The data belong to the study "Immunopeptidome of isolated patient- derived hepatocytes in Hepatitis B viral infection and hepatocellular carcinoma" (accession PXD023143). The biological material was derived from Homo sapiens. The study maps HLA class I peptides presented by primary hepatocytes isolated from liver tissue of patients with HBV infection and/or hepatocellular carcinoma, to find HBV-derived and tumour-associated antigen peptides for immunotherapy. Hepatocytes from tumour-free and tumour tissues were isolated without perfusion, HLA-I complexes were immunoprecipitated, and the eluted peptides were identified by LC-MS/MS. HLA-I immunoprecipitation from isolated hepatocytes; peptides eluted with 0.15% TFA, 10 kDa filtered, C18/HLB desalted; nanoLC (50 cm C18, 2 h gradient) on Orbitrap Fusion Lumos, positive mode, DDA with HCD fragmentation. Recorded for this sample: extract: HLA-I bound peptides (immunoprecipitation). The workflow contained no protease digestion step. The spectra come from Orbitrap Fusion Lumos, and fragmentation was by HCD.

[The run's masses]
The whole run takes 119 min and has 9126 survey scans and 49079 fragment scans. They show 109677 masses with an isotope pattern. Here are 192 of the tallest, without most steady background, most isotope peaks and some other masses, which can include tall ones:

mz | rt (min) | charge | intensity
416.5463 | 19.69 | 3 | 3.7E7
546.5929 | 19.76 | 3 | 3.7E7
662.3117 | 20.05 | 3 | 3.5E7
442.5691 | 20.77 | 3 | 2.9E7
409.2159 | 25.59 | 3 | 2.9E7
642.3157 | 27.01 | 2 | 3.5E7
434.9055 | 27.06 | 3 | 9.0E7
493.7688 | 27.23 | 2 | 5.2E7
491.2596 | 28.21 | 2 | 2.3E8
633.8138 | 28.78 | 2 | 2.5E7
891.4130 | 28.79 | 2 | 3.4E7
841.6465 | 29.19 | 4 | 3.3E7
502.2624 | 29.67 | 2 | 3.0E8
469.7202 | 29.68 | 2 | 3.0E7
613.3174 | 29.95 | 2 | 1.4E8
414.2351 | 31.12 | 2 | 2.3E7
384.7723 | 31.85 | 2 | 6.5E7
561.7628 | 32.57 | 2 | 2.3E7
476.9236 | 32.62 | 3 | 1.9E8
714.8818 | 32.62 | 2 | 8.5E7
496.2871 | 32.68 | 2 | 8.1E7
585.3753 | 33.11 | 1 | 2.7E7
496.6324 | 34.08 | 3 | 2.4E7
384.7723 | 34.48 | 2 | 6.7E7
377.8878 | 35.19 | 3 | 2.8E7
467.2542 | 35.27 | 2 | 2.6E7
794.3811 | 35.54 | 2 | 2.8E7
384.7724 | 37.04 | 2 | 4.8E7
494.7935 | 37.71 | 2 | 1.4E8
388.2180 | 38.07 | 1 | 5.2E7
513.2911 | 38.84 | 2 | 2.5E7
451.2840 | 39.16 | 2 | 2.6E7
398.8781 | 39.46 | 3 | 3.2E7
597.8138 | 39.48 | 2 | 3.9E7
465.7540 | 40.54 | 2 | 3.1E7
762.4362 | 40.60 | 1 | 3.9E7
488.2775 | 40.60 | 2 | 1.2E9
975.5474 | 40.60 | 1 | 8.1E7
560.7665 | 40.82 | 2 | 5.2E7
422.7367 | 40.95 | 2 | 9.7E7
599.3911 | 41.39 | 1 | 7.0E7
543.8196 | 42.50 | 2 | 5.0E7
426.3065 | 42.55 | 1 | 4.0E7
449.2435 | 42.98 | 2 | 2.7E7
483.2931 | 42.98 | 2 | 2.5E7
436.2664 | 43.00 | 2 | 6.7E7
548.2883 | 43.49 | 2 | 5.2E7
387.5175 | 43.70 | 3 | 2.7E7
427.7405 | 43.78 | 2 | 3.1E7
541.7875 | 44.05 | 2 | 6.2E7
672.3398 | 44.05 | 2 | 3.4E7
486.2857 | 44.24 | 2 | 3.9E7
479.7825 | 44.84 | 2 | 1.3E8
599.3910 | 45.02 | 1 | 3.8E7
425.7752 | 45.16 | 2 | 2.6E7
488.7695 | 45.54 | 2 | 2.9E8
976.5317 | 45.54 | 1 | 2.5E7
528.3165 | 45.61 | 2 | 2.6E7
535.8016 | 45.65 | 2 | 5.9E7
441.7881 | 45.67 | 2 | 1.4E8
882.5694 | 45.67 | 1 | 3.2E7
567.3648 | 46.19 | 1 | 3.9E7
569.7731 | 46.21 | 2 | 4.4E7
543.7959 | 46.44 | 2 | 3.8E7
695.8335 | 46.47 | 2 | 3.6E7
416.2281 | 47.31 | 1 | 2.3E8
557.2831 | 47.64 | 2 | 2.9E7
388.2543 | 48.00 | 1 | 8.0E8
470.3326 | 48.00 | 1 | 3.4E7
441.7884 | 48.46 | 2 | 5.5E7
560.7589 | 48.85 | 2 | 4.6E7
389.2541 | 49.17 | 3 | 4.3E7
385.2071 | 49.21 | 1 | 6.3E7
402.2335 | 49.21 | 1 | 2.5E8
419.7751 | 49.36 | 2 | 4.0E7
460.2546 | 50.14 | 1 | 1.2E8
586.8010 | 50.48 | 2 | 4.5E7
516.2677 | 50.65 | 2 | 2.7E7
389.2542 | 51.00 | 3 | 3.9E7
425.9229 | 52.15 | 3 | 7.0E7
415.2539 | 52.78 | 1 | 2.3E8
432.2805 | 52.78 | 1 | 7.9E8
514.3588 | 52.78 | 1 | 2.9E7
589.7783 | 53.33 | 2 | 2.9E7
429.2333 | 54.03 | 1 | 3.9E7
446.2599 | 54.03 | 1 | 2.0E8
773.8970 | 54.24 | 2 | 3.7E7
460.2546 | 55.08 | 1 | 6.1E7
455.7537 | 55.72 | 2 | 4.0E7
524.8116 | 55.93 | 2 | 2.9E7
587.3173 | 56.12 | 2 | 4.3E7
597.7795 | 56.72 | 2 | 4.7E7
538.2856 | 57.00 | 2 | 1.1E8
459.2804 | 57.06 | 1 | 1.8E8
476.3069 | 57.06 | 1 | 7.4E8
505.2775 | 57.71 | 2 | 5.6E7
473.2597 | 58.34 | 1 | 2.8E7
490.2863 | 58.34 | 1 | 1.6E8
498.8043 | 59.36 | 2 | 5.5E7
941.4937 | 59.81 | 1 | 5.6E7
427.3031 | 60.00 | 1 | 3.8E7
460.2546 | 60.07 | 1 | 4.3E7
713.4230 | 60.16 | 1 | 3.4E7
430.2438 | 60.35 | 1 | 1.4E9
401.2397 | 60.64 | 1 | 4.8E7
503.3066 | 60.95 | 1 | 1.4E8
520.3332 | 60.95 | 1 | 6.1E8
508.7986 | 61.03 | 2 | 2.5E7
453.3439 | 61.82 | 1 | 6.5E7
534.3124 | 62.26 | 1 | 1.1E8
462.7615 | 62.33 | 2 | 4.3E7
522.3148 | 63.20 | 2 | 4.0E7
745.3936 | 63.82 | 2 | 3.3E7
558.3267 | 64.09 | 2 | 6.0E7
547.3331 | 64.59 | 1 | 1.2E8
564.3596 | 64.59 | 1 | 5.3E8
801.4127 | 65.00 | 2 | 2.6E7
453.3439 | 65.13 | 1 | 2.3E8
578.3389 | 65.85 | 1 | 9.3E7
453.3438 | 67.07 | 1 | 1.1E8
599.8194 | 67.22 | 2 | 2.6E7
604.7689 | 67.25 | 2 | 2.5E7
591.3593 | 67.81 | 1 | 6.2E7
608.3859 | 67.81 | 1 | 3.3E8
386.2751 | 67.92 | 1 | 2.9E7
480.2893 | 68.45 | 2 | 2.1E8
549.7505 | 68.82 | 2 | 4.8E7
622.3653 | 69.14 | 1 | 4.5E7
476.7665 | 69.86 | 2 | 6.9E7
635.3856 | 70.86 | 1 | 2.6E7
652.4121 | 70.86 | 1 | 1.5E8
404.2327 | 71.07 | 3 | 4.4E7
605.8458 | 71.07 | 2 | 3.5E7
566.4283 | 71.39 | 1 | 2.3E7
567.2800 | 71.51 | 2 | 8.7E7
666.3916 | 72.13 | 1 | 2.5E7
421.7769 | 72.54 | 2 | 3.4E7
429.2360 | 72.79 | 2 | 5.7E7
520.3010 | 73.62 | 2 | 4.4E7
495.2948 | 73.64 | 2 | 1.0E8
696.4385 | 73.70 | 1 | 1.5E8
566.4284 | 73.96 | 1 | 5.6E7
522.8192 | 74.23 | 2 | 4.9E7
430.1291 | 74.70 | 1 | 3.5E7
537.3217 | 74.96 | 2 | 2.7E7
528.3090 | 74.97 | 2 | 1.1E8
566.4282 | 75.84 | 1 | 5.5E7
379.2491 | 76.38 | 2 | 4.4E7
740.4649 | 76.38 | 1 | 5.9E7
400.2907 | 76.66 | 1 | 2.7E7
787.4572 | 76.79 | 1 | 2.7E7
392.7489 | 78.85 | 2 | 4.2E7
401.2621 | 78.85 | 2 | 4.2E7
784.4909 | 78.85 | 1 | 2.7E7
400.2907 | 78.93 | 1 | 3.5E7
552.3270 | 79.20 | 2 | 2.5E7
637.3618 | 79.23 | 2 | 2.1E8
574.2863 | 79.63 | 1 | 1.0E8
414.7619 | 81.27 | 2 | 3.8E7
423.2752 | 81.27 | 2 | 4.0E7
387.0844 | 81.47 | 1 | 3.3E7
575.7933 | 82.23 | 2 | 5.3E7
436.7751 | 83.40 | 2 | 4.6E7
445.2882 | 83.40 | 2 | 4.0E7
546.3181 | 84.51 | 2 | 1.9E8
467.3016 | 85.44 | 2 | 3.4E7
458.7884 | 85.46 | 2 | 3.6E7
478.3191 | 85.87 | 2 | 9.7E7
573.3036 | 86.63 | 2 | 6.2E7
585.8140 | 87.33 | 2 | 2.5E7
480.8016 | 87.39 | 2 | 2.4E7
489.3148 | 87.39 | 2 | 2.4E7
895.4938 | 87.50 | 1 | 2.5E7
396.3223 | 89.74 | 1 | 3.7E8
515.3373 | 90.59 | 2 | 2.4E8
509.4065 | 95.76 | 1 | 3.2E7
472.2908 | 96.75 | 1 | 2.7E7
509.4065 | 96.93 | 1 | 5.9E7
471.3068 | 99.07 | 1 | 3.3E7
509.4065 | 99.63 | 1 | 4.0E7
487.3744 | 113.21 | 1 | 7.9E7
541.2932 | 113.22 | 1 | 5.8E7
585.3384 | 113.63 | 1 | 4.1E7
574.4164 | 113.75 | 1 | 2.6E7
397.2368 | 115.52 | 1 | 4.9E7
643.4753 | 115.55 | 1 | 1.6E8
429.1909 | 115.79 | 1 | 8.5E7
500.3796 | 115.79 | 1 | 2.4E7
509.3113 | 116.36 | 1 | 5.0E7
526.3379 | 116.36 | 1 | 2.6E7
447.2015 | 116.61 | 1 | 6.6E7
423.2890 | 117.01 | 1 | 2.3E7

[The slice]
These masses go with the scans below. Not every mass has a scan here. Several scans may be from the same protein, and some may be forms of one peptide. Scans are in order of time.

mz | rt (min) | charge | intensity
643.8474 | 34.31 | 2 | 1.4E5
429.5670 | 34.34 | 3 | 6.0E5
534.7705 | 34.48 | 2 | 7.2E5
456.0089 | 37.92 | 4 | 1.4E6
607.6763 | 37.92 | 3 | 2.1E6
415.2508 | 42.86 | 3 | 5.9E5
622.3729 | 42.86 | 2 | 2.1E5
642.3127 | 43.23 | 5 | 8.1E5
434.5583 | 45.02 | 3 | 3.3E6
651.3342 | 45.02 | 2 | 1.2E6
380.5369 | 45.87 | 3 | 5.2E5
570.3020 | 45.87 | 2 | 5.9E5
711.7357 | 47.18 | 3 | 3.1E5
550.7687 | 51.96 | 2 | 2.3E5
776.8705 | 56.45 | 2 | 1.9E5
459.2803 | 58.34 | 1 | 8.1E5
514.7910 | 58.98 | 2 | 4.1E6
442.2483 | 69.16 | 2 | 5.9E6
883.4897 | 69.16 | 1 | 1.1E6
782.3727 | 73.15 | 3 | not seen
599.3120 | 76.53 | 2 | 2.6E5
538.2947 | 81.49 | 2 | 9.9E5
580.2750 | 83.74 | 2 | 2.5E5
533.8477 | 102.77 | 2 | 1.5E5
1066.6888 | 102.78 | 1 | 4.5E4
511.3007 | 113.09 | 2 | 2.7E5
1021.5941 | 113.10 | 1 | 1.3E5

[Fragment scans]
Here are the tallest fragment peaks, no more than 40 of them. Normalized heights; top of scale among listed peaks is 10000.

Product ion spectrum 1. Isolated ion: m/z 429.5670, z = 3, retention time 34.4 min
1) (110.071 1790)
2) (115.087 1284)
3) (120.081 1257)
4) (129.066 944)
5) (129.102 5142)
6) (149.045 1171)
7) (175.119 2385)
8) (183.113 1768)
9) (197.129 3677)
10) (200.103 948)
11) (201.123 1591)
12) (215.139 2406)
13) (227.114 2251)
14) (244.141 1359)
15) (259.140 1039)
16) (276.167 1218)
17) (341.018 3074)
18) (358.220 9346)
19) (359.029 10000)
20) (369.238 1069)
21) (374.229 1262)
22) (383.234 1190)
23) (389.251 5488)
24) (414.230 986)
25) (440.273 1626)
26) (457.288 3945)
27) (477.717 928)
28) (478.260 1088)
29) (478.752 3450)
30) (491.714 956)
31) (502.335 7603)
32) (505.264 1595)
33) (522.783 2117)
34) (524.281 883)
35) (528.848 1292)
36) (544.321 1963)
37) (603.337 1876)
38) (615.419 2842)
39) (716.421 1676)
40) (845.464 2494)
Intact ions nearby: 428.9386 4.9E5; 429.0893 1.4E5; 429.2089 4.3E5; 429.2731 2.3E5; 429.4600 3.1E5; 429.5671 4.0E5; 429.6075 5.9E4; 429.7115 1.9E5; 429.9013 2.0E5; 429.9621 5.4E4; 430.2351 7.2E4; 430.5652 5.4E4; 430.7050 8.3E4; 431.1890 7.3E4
Peptide: EIAQELYHKR
How sure: confident
Protein: Immunoglobulin superfamily member 6 (IGSF6, O95976)
Labelled peaks: 478.752 [y7-NH3++] | 845.464 [y6+] | 215.139 [a2+] | 175.119 [y1+] | 522.783 [y8++] | 603.337 [y4+] | 110.071 [H immonium] | 716.421 [y5+] | 440.273 [y3+] | 478.260 [y7-H2O++] | 414.230 [y6-H2O++]

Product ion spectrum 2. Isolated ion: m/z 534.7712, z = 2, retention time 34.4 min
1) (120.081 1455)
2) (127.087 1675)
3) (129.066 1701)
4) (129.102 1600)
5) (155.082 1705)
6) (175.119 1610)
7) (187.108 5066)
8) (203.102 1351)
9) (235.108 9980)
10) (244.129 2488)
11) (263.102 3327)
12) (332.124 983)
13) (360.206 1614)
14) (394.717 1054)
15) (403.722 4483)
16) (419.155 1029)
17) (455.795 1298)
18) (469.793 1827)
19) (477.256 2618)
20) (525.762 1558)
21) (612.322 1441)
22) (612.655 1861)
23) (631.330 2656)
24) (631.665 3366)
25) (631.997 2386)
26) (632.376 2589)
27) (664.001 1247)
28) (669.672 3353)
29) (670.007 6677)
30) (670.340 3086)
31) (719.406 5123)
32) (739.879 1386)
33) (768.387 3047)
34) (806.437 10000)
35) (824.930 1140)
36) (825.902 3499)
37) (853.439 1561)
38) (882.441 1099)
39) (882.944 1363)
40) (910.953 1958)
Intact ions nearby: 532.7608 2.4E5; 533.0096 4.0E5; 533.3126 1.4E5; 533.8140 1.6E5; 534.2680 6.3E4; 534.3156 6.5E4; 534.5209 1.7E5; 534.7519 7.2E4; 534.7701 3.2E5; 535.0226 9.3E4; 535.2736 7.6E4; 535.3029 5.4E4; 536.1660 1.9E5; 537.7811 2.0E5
Peptide: DFSSVTKER
How sure: confident
Protein: Usherin (USH2A, O75445)
Labelled peaks: 806.437 [y7+] | 235.108 [a2+] | 719.406 [y6+] | 187.108 [int. SV] | 403.722 [y7++] | 263.102 [b2+] | 477.256 [y8++] | 632.376 [y5+] | 360.206 [y6++] | 175.119 [y1+] | 525.762 [precursor-H2O++] | 120.081 [F immonium] | 394.717 [y7-H2O++] | 419.155 [b4-H2O+] | 332.124 [b3-H2O+]

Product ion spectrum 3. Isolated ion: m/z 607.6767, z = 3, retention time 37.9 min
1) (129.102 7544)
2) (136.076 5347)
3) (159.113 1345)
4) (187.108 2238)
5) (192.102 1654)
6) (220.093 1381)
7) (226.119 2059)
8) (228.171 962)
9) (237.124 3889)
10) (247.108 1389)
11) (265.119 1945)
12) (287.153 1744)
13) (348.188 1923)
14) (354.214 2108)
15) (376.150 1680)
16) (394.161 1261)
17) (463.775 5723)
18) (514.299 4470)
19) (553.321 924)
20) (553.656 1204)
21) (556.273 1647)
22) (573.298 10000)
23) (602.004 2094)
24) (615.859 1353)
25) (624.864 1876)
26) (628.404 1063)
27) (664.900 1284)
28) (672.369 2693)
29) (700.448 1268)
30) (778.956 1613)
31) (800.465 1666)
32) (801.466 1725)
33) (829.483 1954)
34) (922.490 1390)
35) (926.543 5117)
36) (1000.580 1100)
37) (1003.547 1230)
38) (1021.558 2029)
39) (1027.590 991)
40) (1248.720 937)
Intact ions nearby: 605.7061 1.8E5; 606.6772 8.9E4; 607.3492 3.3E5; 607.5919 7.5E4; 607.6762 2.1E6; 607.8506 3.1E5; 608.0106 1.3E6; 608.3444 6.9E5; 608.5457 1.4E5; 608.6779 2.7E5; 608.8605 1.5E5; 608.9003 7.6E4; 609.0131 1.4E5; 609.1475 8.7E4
Peptide: YTEVKTVTVKVPQKNS
How sure: confident
Protein: Aldehyde dehydrogenase, mitochondrial (ALDH2, P05091)
Labelled peaks: 573.298 [y5+] | 136.076 [Y immonium] | 237.124 [a2+] | 672.369 [y6+] | 354.214 [int. PQK] | 602.004 [precursor-NH3+++] | 226.119 [int. PQ] | 1021.558 [b9+] | 829.483 [y15++] | 265.119 [b2+] | 348.188 [y3+] | 624.864 [b11++] | 287.153 [y5++] | 801.466 [b14++] | 376.150 [b3-H2O+] | 800.465 [y7+] | 556.273 [y5-NH3+] | 778.956 [y14++] | 922.490 [b8+] | 247.108 [b2-H2O+] | 220.093 [y2+] | 615.859 [b11-H2O++] | 664.900 [y12++] | 394.161 [b3+] | 1003.547 [b9-H2O+] | 553.656 [y15+++ isotope] | 1000.580 [y9+] | 228.171 [int. VK] | 1248.720 [b11+] | 553.321 [y15+++]

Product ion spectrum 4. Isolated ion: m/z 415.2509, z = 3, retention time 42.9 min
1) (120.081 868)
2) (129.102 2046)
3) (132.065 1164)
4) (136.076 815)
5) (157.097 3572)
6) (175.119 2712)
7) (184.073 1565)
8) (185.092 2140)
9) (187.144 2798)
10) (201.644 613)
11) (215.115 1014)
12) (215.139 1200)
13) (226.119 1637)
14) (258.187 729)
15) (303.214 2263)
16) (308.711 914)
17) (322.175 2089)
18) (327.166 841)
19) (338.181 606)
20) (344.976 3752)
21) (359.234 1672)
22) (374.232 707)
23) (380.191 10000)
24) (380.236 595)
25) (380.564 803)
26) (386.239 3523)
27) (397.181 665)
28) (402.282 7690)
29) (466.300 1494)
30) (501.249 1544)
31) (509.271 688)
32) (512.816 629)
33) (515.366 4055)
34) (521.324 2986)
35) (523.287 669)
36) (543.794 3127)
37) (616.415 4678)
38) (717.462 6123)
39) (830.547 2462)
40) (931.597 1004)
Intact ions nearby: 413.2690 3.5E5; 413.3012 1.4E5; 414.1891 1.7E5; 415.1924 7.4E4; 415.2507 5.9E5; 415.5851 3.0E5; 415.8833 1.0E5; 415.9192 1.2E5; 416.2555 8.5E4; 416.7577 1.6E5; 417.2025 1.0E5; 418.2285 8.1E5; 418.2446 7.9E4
Peptide: SPQTLTTIVKR
How sure: confident
Protein: Grancalcin (GCA, P28676)
Labelled peaks: 402.282 [y3+] | 717.462 [y6+] | 616.415 [y5+] | 515.366 [y4+] | 157.097 [a2+] | 386.239 [y10+++] | 521.324 [y9-H2O++] | 187.144 [int. TL-CO] | 175.119 [y1+] | 830.547 [y7+] | 303.214 [y2+] | 185.092 [b2+] | 359.234 [y6++] | 226.119 [int. PQ] | 466.300 [y8++] | 215.139 [int. TL] | 931.597 [y8+] | 308.711 [y5++] | 327.166 [int. PQT] | 258.187 [y4++] | 509.271 [b5-H2O+] | 201.644 [y3++]

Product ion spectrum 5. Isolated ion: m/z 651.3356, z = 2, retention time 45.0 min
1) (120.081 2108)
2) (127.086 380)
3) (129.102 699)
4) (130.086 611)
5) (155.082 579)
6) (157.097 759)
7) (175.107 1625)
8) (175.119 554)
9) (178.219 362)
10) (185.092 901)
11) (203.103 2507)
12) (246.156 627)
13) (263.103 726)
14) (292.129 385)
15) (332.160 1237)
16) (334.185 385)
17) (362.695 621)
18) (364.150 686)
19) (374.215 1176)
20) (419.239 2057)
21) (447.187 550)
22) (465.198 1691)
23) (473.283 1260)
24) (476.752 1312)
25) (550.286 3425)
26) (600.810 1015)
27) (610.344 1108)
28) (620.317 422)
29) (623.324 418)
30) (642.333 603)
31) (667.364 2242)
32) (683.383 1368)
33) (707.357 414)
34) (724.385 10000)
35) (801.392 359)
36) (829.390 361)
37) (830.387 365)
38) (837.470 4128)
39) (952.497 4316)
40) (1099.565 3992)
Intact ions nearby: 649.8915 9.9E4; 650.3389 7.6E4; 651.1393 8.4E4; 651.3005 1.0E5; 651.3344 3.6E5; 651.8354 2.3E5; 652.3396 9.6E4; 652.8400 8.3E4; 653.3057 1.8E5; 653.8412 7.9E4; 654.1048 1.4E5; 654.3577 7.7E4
Peptide: TTFDLGGHVQAR
How sure: confident
Protein: Small COPII coat GTPase SAR1B (SAR1B, Q9Y6B6)
Labelled peaks: 724.385 [y7+] | 952.497 [y9+] | 837.470 [y8+] | 1099.565 [y10+] | 550.286 [y10++] | 203.103 [b2+] | 667.364 [y6+] | 120.081 [F immonium] | 419.239 [y8++] | 465.198 [b4+] | 175.107 [a2+] | 476.752 [y9++] | 473.283 [y4+] | 332.160 [b3-H2O+] | 374.215 [y3+] | 610.344 [y5+] | 600.810 [y11++] | 185.092 [b2-H2O+] | 263.103 [int. FD] | 364.150 [int. TFD] | 246.156 [y2+] | 362.695 [y7++] | 642.333 [precursor-H2O++] | 175.119 [y1+] | 447.187 [b4-H2O+] | 707.357 [y7-NH3+] | 334.185 [y6++] | 830.387 [b8+ isotope] | 829.390 [b8+] | 801.392 [a8+]

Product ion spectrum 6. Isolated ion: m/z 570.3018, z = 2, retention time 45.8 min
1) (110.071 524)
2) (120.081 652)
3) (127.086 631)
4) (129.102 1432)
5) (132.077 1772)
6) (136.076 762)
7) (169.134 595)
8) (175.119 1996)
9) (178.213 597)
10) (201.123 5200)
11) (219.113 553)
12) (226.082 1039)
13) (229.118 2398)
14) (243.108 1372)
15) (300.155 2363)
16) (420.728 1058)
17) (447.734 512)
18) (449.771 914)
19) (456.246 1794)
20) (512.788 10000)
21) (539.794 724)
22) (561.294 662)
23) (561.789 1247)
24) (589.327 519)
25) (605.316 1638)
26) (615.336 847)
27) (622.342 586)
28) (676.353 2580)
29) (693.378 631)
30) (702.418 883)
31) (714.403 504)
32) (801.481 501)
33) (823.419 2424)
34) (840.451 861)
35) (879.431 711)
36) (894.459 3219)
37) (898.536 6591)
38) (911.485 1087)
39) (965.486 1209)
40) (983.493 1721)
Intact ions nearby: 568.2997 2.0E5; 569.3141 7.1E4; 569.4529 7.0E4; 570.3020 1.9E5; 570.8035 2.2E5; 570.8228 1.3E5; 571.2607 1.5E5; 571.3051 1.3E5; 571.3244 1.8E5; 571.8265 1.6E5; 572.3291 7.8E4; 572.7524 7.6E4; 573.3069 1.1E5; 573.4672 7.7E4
Peptide: DIAFAYQRR
How sure: confident
Protein: Annexin A2 (ANXA2, P07355)
Labelled peaks: 512.788 [y8++] | 201.123 [a2+] | 894.459 [y7-NH3+] | 676.353 [y5-NH3+] | 823.419 [y6-NH3+] | 229.118 [b2+] | 300.155 [b3+] | 175.119 [y1+] | 456.246 [y7++] | 605.316 [y4-NH3+] | 561.789 [precursor-NH3++] | 965.486 [b8+] | 911.485 [y7+] | 420.728 [y6++] | 840.451 [y6+] | 136.076 [Y immonium] | 561.294 [precursor-H2O++] | 120.081 [F immonium] | 693.378 [y5+] | 622.342 [y4+] | 219.113 [int. AF] | 447.734 [y7-NH3++]

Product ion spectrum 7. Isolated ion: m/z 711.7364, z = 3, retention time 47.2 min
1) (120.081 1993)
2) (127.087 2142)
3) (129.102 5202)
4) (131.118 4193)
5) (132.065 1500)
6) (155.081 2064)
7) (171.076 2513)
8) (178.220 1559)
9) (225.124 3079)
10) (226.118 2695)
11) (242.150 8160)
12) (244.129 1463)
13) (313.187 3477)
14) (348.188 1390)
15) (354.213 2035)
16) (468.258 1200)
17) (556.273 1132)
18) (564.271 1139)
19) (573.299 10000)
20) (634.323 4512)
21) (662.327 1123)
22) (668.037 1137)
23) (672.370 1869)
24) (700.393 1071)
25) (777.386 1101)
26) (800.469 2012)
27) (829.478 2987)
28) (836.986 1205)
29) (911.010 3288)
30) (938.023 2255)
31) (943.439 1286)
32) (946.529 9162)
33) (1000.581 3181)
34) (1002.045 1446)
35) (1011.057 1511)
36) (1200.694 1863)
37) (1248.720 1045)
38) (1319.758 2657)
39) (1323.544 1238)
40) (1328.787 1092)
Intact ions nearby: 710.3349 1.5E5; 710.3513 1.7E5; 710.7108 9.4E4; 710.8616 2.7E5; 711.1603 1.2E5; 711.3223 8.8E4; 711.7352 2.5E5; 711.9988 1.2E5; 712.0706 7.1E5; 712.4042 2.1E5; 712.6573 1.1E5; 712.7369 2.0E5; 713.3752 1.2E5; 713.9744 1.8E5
Relative to scan 3, this peptide measures about 312.18 Da heavier. Shared peaks include that scan's y3+, y5+, y6+, y7+ and y9+.
Peptide: LQAYTEVKTVTVKVPQKNS
How sure: confident
Protein: Aldehyde dehydrogenase, mitochondrial (ALDH2, P05091)
Labelled peaks: 573.299 [y5+] | 946.529 [y17++] | 242.150 [b2+] | 313.187 [b3+] | 911.010 [y16++] | 1000.581 [y9+] | 225.124 [b2-NH3+] | 829.478 [b15++] | 226.118 [int. PQ] | 938.023 [y17-NH3++] | 354.213 [int. PQK] | 800.469 [y7+] | 672.370 [y6+] | 1200.694 [y11+] | 1002.045 [y18-NH3++] | 348.188 [y3+] | 468.258 [int. PQKN] | 556.273 [y5-NH3+] | 1328.787 [y12+]

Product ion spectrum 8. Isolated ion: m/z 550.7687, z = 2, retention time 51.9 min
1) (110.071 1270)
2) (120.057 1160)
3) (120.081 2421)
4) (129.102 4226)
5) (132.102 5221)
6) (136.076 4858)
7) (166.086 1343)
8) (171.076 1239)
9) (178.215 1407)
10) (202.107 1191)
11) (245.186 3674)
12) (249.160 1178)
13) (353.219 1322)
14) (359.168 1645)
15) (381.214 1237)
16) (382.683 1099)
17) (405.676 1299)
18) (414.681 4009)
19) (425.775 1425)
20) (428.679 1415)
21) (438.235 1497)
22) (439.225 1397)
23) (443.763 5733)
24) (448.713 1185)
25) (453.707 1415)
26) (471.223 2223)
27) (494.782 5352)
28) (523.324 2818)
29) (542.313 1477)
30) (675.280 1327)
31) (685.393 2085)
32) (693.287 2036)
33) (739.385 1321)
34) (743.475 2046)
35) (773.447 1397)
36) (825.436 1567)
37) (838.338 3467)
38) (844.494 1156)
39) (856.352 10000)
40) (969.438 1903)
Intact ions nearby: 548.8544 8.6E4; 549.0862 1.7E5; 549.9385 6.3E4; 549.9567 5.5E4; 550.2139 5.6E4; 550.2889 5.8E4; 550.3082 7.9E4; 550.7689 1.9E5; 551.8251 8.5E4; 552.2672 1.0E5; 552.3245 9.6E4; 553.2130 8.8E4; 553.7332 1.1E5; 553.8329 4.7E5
Peptide: M[+15.9949]QDKSSYLL
How sure: confident
Protein: Dedicator of cytokinesis protein 9 (DOCK9, Q9BZ29)
Labelled peaks: 856.352 [b7+] | 132.102 [y1+] | 136.076 [Y immonium] | 245.186 [y2+] | 838.338 [b7-H2O+] | 693.287 [b6+] | 969.438 [b8+] | 825.436 [y7+] | 428.679 [b7++] | 675.280 [b6-H2O+]

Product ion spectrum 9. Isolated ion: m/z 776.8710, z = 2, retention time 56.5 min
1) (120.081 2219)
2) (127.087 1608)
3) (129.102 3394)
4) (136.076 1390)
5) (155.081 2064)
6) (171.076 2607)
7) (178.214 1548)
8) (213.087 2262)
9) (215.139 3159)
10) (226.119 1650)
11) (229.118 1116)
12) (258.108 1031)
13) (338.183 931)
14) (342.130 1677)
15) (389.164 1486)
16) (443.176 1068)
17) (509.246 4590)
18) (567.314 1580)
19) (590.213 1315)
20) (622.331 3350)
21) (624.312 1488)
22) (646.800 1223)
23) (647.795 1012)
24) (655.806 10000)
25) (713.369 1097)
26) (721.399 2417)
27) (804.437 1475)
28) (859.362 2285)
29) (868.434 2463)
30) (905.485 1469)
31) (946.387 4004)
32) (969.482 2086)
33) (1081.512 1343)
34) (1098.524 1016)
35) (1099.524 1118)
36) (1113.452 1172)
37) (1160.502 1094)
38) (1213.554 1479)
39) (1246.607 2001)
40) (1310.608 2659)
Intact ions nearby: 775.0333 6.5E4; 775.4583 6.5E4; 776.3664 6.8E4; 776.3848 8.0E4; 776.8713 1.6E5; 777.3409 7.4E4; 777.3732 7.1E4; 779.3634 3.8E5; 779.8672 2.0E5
Peptide: no reliable match

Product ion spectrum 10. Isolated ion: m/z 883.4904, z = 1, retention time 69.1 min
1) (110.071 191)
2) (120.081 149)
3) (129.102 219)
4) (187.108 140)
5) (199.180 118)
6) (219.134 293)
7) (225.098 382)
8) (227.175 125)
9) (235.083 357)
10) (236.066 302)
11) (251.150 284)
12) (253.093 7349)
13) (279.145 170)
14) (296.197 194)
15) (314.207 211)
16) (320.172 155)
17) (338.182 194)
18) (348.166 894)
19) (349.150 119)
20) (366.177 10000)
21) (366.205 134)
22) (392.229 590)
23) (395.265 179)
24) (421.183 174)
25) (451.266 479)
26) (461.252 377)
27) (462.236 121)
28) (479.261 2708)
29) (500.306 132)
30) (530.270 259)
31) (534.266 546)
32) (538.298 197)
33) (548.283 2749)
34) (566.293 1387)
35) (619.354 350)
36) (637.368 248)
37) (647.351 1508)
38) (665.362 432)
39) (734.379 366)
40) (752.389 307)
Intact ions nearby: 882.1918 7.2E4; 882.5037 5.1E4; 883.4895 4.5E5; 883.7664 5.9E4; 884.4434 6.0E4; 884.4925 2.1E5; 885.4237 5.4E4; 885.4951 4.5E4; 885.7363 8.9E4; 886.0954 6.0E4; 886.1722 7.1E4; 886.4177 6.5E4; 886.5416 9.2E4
Peptide: DHLLSVSL
How sure: confident
Protein: WD repeat-containing protein 1 (WDR1, O75083)
Labelled peaks: 366.177 [b3+] | 253.093 [b2+] | 548.283 [b5-H2O+] | 479.261 [b4+] | 647.351 [b6-H2O+] | 566.293 [b5+] | 451.266 [a4+] | 665.362 [b6+] | 225.098 [a2+] | 461.252 [b4-H2O+] | 734.379 [b7-H2O+] | 752.389 [b7+] | 219.134 [y2+] | 251.150 [int. HL] | 637.368 [a6+] | 314.207 [int. LLS] | 538.298 [a5+] | 338.182 [a3+] | 296.197 [int. LLS-H2O] | 110.071 [H immonium] | 187.108 [int. SV] | 500.306 [y5-H2O+] | 227.175 [int. LL] | 199.180 [int. LL-CO]

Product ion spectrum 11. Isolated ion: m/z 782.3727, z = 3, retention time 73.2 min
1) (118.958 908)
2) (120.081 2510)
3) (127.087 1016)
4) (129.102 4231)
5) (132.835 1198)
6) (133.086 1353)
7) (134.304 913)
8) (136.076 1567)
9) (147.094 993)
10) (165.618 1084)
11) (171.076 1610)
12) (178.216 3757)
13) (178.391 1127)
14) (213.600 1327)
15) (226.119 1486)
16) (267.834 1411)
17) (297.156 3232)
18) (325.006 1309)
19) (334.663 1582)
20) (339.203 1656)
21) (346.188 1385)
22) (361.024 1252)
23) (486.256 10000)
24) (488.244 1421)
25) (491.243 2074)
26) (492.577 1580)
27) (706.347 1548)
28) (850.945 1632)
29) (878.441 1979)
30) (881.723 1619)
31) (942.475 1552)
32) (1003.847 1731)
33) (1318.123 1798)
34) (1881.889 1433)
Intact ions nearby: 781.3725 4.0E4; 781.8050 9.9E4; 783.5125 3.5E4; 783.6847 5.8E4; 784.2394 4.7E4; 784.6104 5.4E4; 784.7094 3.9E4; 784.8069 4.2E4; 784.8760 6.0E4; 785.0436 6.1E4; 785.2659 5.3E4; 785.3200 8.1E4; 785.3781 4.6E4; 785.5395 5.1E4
Peptide: unidentified

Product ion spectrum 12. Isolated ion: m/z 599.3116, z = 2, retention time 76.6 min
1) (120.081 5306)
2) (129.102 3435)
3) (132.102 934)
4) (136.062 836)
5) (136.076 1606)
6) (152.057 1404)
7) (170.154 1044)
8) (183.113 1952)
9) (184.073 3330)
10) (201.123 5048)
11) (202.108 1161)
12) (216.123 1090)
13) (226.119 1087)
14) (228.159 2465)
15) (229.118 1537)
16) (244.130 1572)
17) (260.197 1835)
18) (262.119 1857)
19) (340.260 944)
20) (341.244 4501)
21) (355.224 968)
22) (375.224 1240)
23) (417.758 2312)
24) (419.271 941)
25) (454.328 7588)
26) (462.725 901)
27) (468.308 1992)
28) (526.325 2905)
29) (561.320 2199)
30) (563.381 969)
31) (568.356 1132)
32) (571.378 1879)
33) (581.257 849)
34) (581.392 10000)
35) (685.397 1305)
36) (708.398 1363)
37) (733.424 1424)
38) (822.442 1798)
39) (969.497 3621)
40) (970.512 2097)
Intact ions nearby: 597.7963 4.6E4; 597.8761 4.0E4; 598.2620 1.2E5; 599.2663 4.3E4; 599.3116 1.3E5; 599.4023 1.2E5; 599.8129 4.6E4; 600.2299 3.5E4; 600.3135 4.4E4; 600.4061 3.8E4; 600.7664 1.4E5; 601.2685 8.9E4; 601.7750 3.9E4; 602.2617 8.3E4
Peptide: EVFNFSVDKL
How sure: confident
Protein: Protein Aster-B (GRAMD1B, Q3KR37)
Labelled peaks: 120.081 [F immonium] | 201.123 [a2+] | 969.497 [y8+] | 561.320 [y5+] | 260.197 [y2+] | 822.442 [y7+] | 229.118 [b2+] | 708.398 [y6+] | 375.224 [y3+] | 132.102 [y1+]

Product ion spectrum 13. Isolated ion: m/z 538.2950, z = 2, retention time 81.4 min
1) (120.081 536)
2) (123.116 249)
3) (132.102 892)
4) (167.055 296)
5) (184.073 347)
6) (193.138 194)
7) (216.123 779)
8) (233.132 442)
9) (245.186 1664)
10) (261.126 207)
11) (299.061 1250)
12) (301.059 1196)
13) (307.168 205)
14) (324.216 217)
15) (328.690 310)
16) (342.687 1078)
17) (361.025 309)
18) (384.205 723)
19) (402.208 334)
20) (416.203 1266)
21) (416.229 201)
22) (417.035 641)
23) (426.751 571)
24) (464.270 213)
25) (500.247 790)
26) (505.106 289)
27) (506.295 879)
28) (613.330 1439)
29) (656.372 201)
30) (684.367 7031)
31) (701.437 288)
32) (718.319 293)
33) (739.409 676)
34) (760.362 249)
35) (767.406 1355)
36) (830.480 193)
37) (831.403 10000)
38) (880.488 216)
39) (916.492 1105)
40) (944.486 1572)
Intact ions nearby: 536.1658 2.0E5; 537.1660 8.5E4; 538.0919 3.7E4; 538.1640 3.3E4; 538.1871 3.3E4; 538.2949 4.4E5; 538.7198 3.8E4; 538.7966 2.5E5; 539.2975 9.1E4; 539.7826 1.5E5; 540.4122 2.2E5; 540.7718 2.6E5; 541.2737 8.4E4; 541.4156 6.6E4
Peptide: DLRDM[+15.9949]ALLL
How sure: confident
Protein: Protein FAM217B (FAM217B, Q9NTX9)
Labelled peaks: 831.403 [b7+] | 245.186 [y2+] | 944.486 [b8+] | 767.406 [b7-CH4SO+] | 416.203 [b7++] | 916.492 [a8+] | 132.102 [y1+] | 506.295 [precursor-CH4SO++] | 500.247 [b4+] | 718.319 [b6+] | 880.488 [b8-CH4SO+]

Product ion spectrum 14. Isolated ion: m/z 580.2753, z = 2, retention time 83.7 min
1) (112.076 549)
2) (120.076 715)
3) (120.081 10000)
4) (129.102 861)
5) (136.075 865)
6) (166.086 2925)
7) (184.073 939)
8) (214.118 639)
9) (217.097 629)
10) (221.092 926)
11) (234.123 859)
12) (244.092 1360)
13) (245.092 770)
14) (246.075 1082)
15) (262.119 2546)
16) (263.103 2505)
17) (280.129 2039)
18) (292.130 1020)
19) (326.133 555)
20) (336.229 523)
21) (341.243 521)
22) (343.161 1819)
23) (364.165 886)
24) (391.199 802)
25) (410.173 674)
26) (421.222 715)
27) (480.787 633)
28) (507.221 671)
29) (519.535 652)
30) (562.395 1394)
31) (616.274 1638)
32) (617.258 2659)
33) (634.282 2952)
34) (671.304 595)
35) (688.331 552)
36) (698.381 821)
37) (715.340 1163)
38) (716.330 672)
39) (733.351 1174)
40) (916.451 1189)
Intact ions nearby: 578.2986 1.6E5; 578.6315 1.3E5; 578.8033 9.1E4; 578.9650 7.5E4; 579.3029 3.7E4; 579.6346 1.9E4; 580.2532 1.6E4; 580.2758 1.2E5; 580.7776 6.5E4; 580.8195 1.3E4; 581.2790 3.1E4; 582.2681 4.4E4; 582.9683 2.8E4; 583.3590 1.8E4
Peptide: QYVNEVFNF
How sure: confident
Protein: Protein Aster-B (GRAMD1B, Q3KR37)
Labelled peaks: 120.081 [F immonium] | 634.282 [b5+] | 166.086 [y1+] | 617.258 [b5-NH3+] | 262.119 [y2-H2O+] | 263.103 [y2-NH3+] | 280.129 [y2+] | 343.161 [int. VNE] | 616.274 [b5-H2O+] | 244.092 [int. NE] | 733.351 [b6+] | 715.340 [b6-H2O+] | 292.130 [b2+] | 136.075 [Y immonium] | 391.199 [b3+] | 410.173 [y3-NH3+] | 716.330 [b6-NH3+] | 214.118 [int. VN]

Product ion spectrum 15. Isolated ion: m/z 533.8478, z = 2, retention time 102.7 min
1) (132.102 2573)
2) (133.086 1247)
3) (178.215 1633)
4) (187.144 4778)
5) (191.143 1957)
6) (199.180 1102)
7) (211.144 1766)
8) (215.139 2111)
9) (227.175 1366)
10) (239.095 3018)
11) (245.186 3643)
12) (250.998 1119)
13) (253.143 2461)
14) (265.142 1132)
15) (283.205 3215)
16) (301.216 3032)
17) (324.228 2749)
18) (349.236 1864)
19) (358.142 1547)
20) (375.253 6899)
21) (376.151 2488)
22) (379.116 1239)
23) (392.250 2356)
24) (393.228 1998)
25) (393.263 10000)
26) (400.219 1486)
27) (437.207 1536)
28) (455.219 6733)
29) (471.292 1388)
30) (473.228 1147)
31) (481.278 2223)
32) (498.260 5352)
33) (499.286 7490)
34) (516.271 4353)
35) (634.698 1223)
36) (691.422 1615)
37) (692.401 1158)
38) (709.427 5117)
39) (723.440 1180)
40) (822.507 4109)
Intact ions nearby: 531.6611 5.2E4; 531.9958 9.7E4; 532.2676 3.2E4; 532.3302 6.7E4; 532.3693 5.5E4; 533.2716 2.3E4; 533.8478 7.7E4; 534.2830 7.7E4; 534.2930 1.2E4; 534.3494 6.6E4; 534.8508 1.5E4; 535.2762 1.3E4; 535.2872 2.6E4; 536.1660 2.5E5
Peptide: TIANVPILIL
How sure: confident
Protein: Small COPII coat GTPase SAR1B (SAR1B, Q9Y6B6)
Labelled peaks: 499.286 [b5+] | 709.427 [b7+] | 187.144 [a2+] | 822.507 [b8+] | 245.186 [y2+] | 324.228 [int. PIL] | 132.102 [y1+] | 481.278 [b5-H2O+] | 215.139 [b2+] | 400.219 [b4+] | 471.292 [a5+] | 227.175 [y2-H2O+] | 692.401 [b7-NH3+]

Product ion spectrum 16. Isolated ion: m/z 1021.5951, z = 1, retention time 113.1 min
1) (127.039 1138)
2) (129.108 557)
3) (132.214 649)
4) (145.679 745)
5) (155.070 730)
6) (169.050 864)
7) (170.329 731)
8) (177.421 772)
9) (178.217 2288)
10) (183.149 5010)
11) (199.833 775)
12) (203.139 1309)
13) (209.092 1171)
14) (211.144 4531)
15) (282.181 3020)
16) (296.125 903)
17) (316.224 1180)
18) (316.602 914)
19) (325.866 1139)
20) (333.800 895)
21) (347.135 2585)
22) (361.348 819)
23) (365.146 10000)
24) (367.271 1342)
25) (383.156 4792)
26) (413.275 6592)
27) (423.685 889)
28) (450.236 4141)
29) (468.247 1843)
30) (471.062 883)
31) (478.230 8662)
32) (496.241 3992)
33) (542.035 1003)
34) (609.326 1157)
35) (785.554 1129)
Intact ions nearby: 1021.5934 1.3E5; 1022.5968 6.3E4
Peptide: [-17.0265]-QPSSLLPLAL
How sure: confident
Protein: Cathepsin D (CTSD, P07339)
Labelled peaks: 478.230 [b5-H2O+] | 413.275 [y4+] | 383.156 [b4+] | 496.241 [b5+] | 282.181 [int. PLA] | 468.247 [a5+] | 203.139 [y2+] | 316.224 [y3+] | 209.092 [b2+] | 609.326 [b6+] | 296.125 [b3+]

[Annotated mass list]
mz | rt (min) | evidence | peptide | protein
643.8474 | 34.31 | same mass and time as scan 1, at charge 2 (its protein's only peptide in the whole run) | EIAQELYHKR | IGSF6 (rests on one peptide)
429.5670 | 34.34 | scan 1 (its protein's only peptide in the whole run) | EIAQELYHKR | IGSF6 (rests on one peptide)
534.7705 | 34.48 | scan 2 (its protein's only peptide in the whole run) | DFSSVTKER | USH2A (rests on one peptide)
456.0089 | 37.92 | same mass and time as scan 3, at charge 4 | YTEVKTVTVKVPQKNS | ALDH2
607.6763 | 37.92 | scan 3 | YTEVKTVTVKVPQKNS | ALDH2
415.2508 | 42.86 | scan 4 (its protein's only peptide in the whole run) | SPQTLTTIVKR | GCA (rests on one peptide)
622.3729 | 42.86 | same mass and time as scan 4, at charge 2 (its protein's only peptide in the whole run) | SPQTLTTIVKR | GCA (rests on one peptide)
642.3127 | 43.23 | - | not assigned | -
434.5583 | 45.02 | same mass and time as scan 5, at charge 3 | TTFDLGGHVQAR | SAR1B
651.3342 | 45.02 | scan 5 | TTFDLGGHVQAR | SAR1B
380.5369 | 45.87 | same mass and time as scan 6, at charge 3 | DIAFAYQRR | ANXA2
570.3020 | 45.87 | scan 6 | DIAFAYQRR | ANXA2
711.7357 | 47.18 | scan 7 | LQAYTEVKTVTVKVPQKNS | ALDH2
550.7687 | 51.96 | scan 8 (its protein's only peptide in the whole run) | M[+15.9949]QDKSSYLL | DOCK9 (rests on one peptide)
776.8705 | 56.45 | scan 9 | not assigned | -
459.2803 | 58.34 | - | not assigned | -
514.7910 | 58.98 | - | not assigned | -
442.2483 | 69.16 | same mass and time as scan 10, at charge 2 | DHLLSVSL | WDR1
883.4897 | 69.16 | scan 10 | DHLLSVSL | WDR1
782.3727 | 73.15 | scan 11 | not assigned | -
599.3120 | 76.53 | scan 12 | EVFNFSVDKL | GRAMD1B
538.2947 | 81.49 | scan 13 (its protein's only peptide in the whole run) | DLRDM[+15.9949]ALLL | FAM217B (rests on one peptide)
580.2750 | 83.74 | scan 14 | QYVNEVFNF | GRAMD1B
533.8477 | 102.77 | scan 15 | TIANVPILIL | SAR1B
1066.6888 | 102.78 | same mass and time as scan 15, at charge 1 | TIANVPILIL | SAR1B
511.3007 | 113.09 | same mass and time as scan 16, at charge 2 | [-17.0265]-QPSSLLPLAL | CTSD
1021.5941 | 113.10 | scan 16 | [-17.0265]-QPSSLLPLAL | CTSD

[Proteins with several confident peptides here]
- Scans 3 and 7: 2 peptides of Aldehyde dehydrogenase, mitochondrial (ALDH2, P05091). These scans cover residues 499-517 of its 517 residues.
- Scans 5 and 15: 2 peptides of Small COPII coat GTPase SAR1B (SAR1B, Q9Y6B6). These scans cover residues 72-83 and 123-132 of its 198 residues.
- Scans 12 and 14: 2 peptides of Protein Aster-B (GRAMD1B, Q3KR37). These scans cover residues 375-388 of its 738 residues.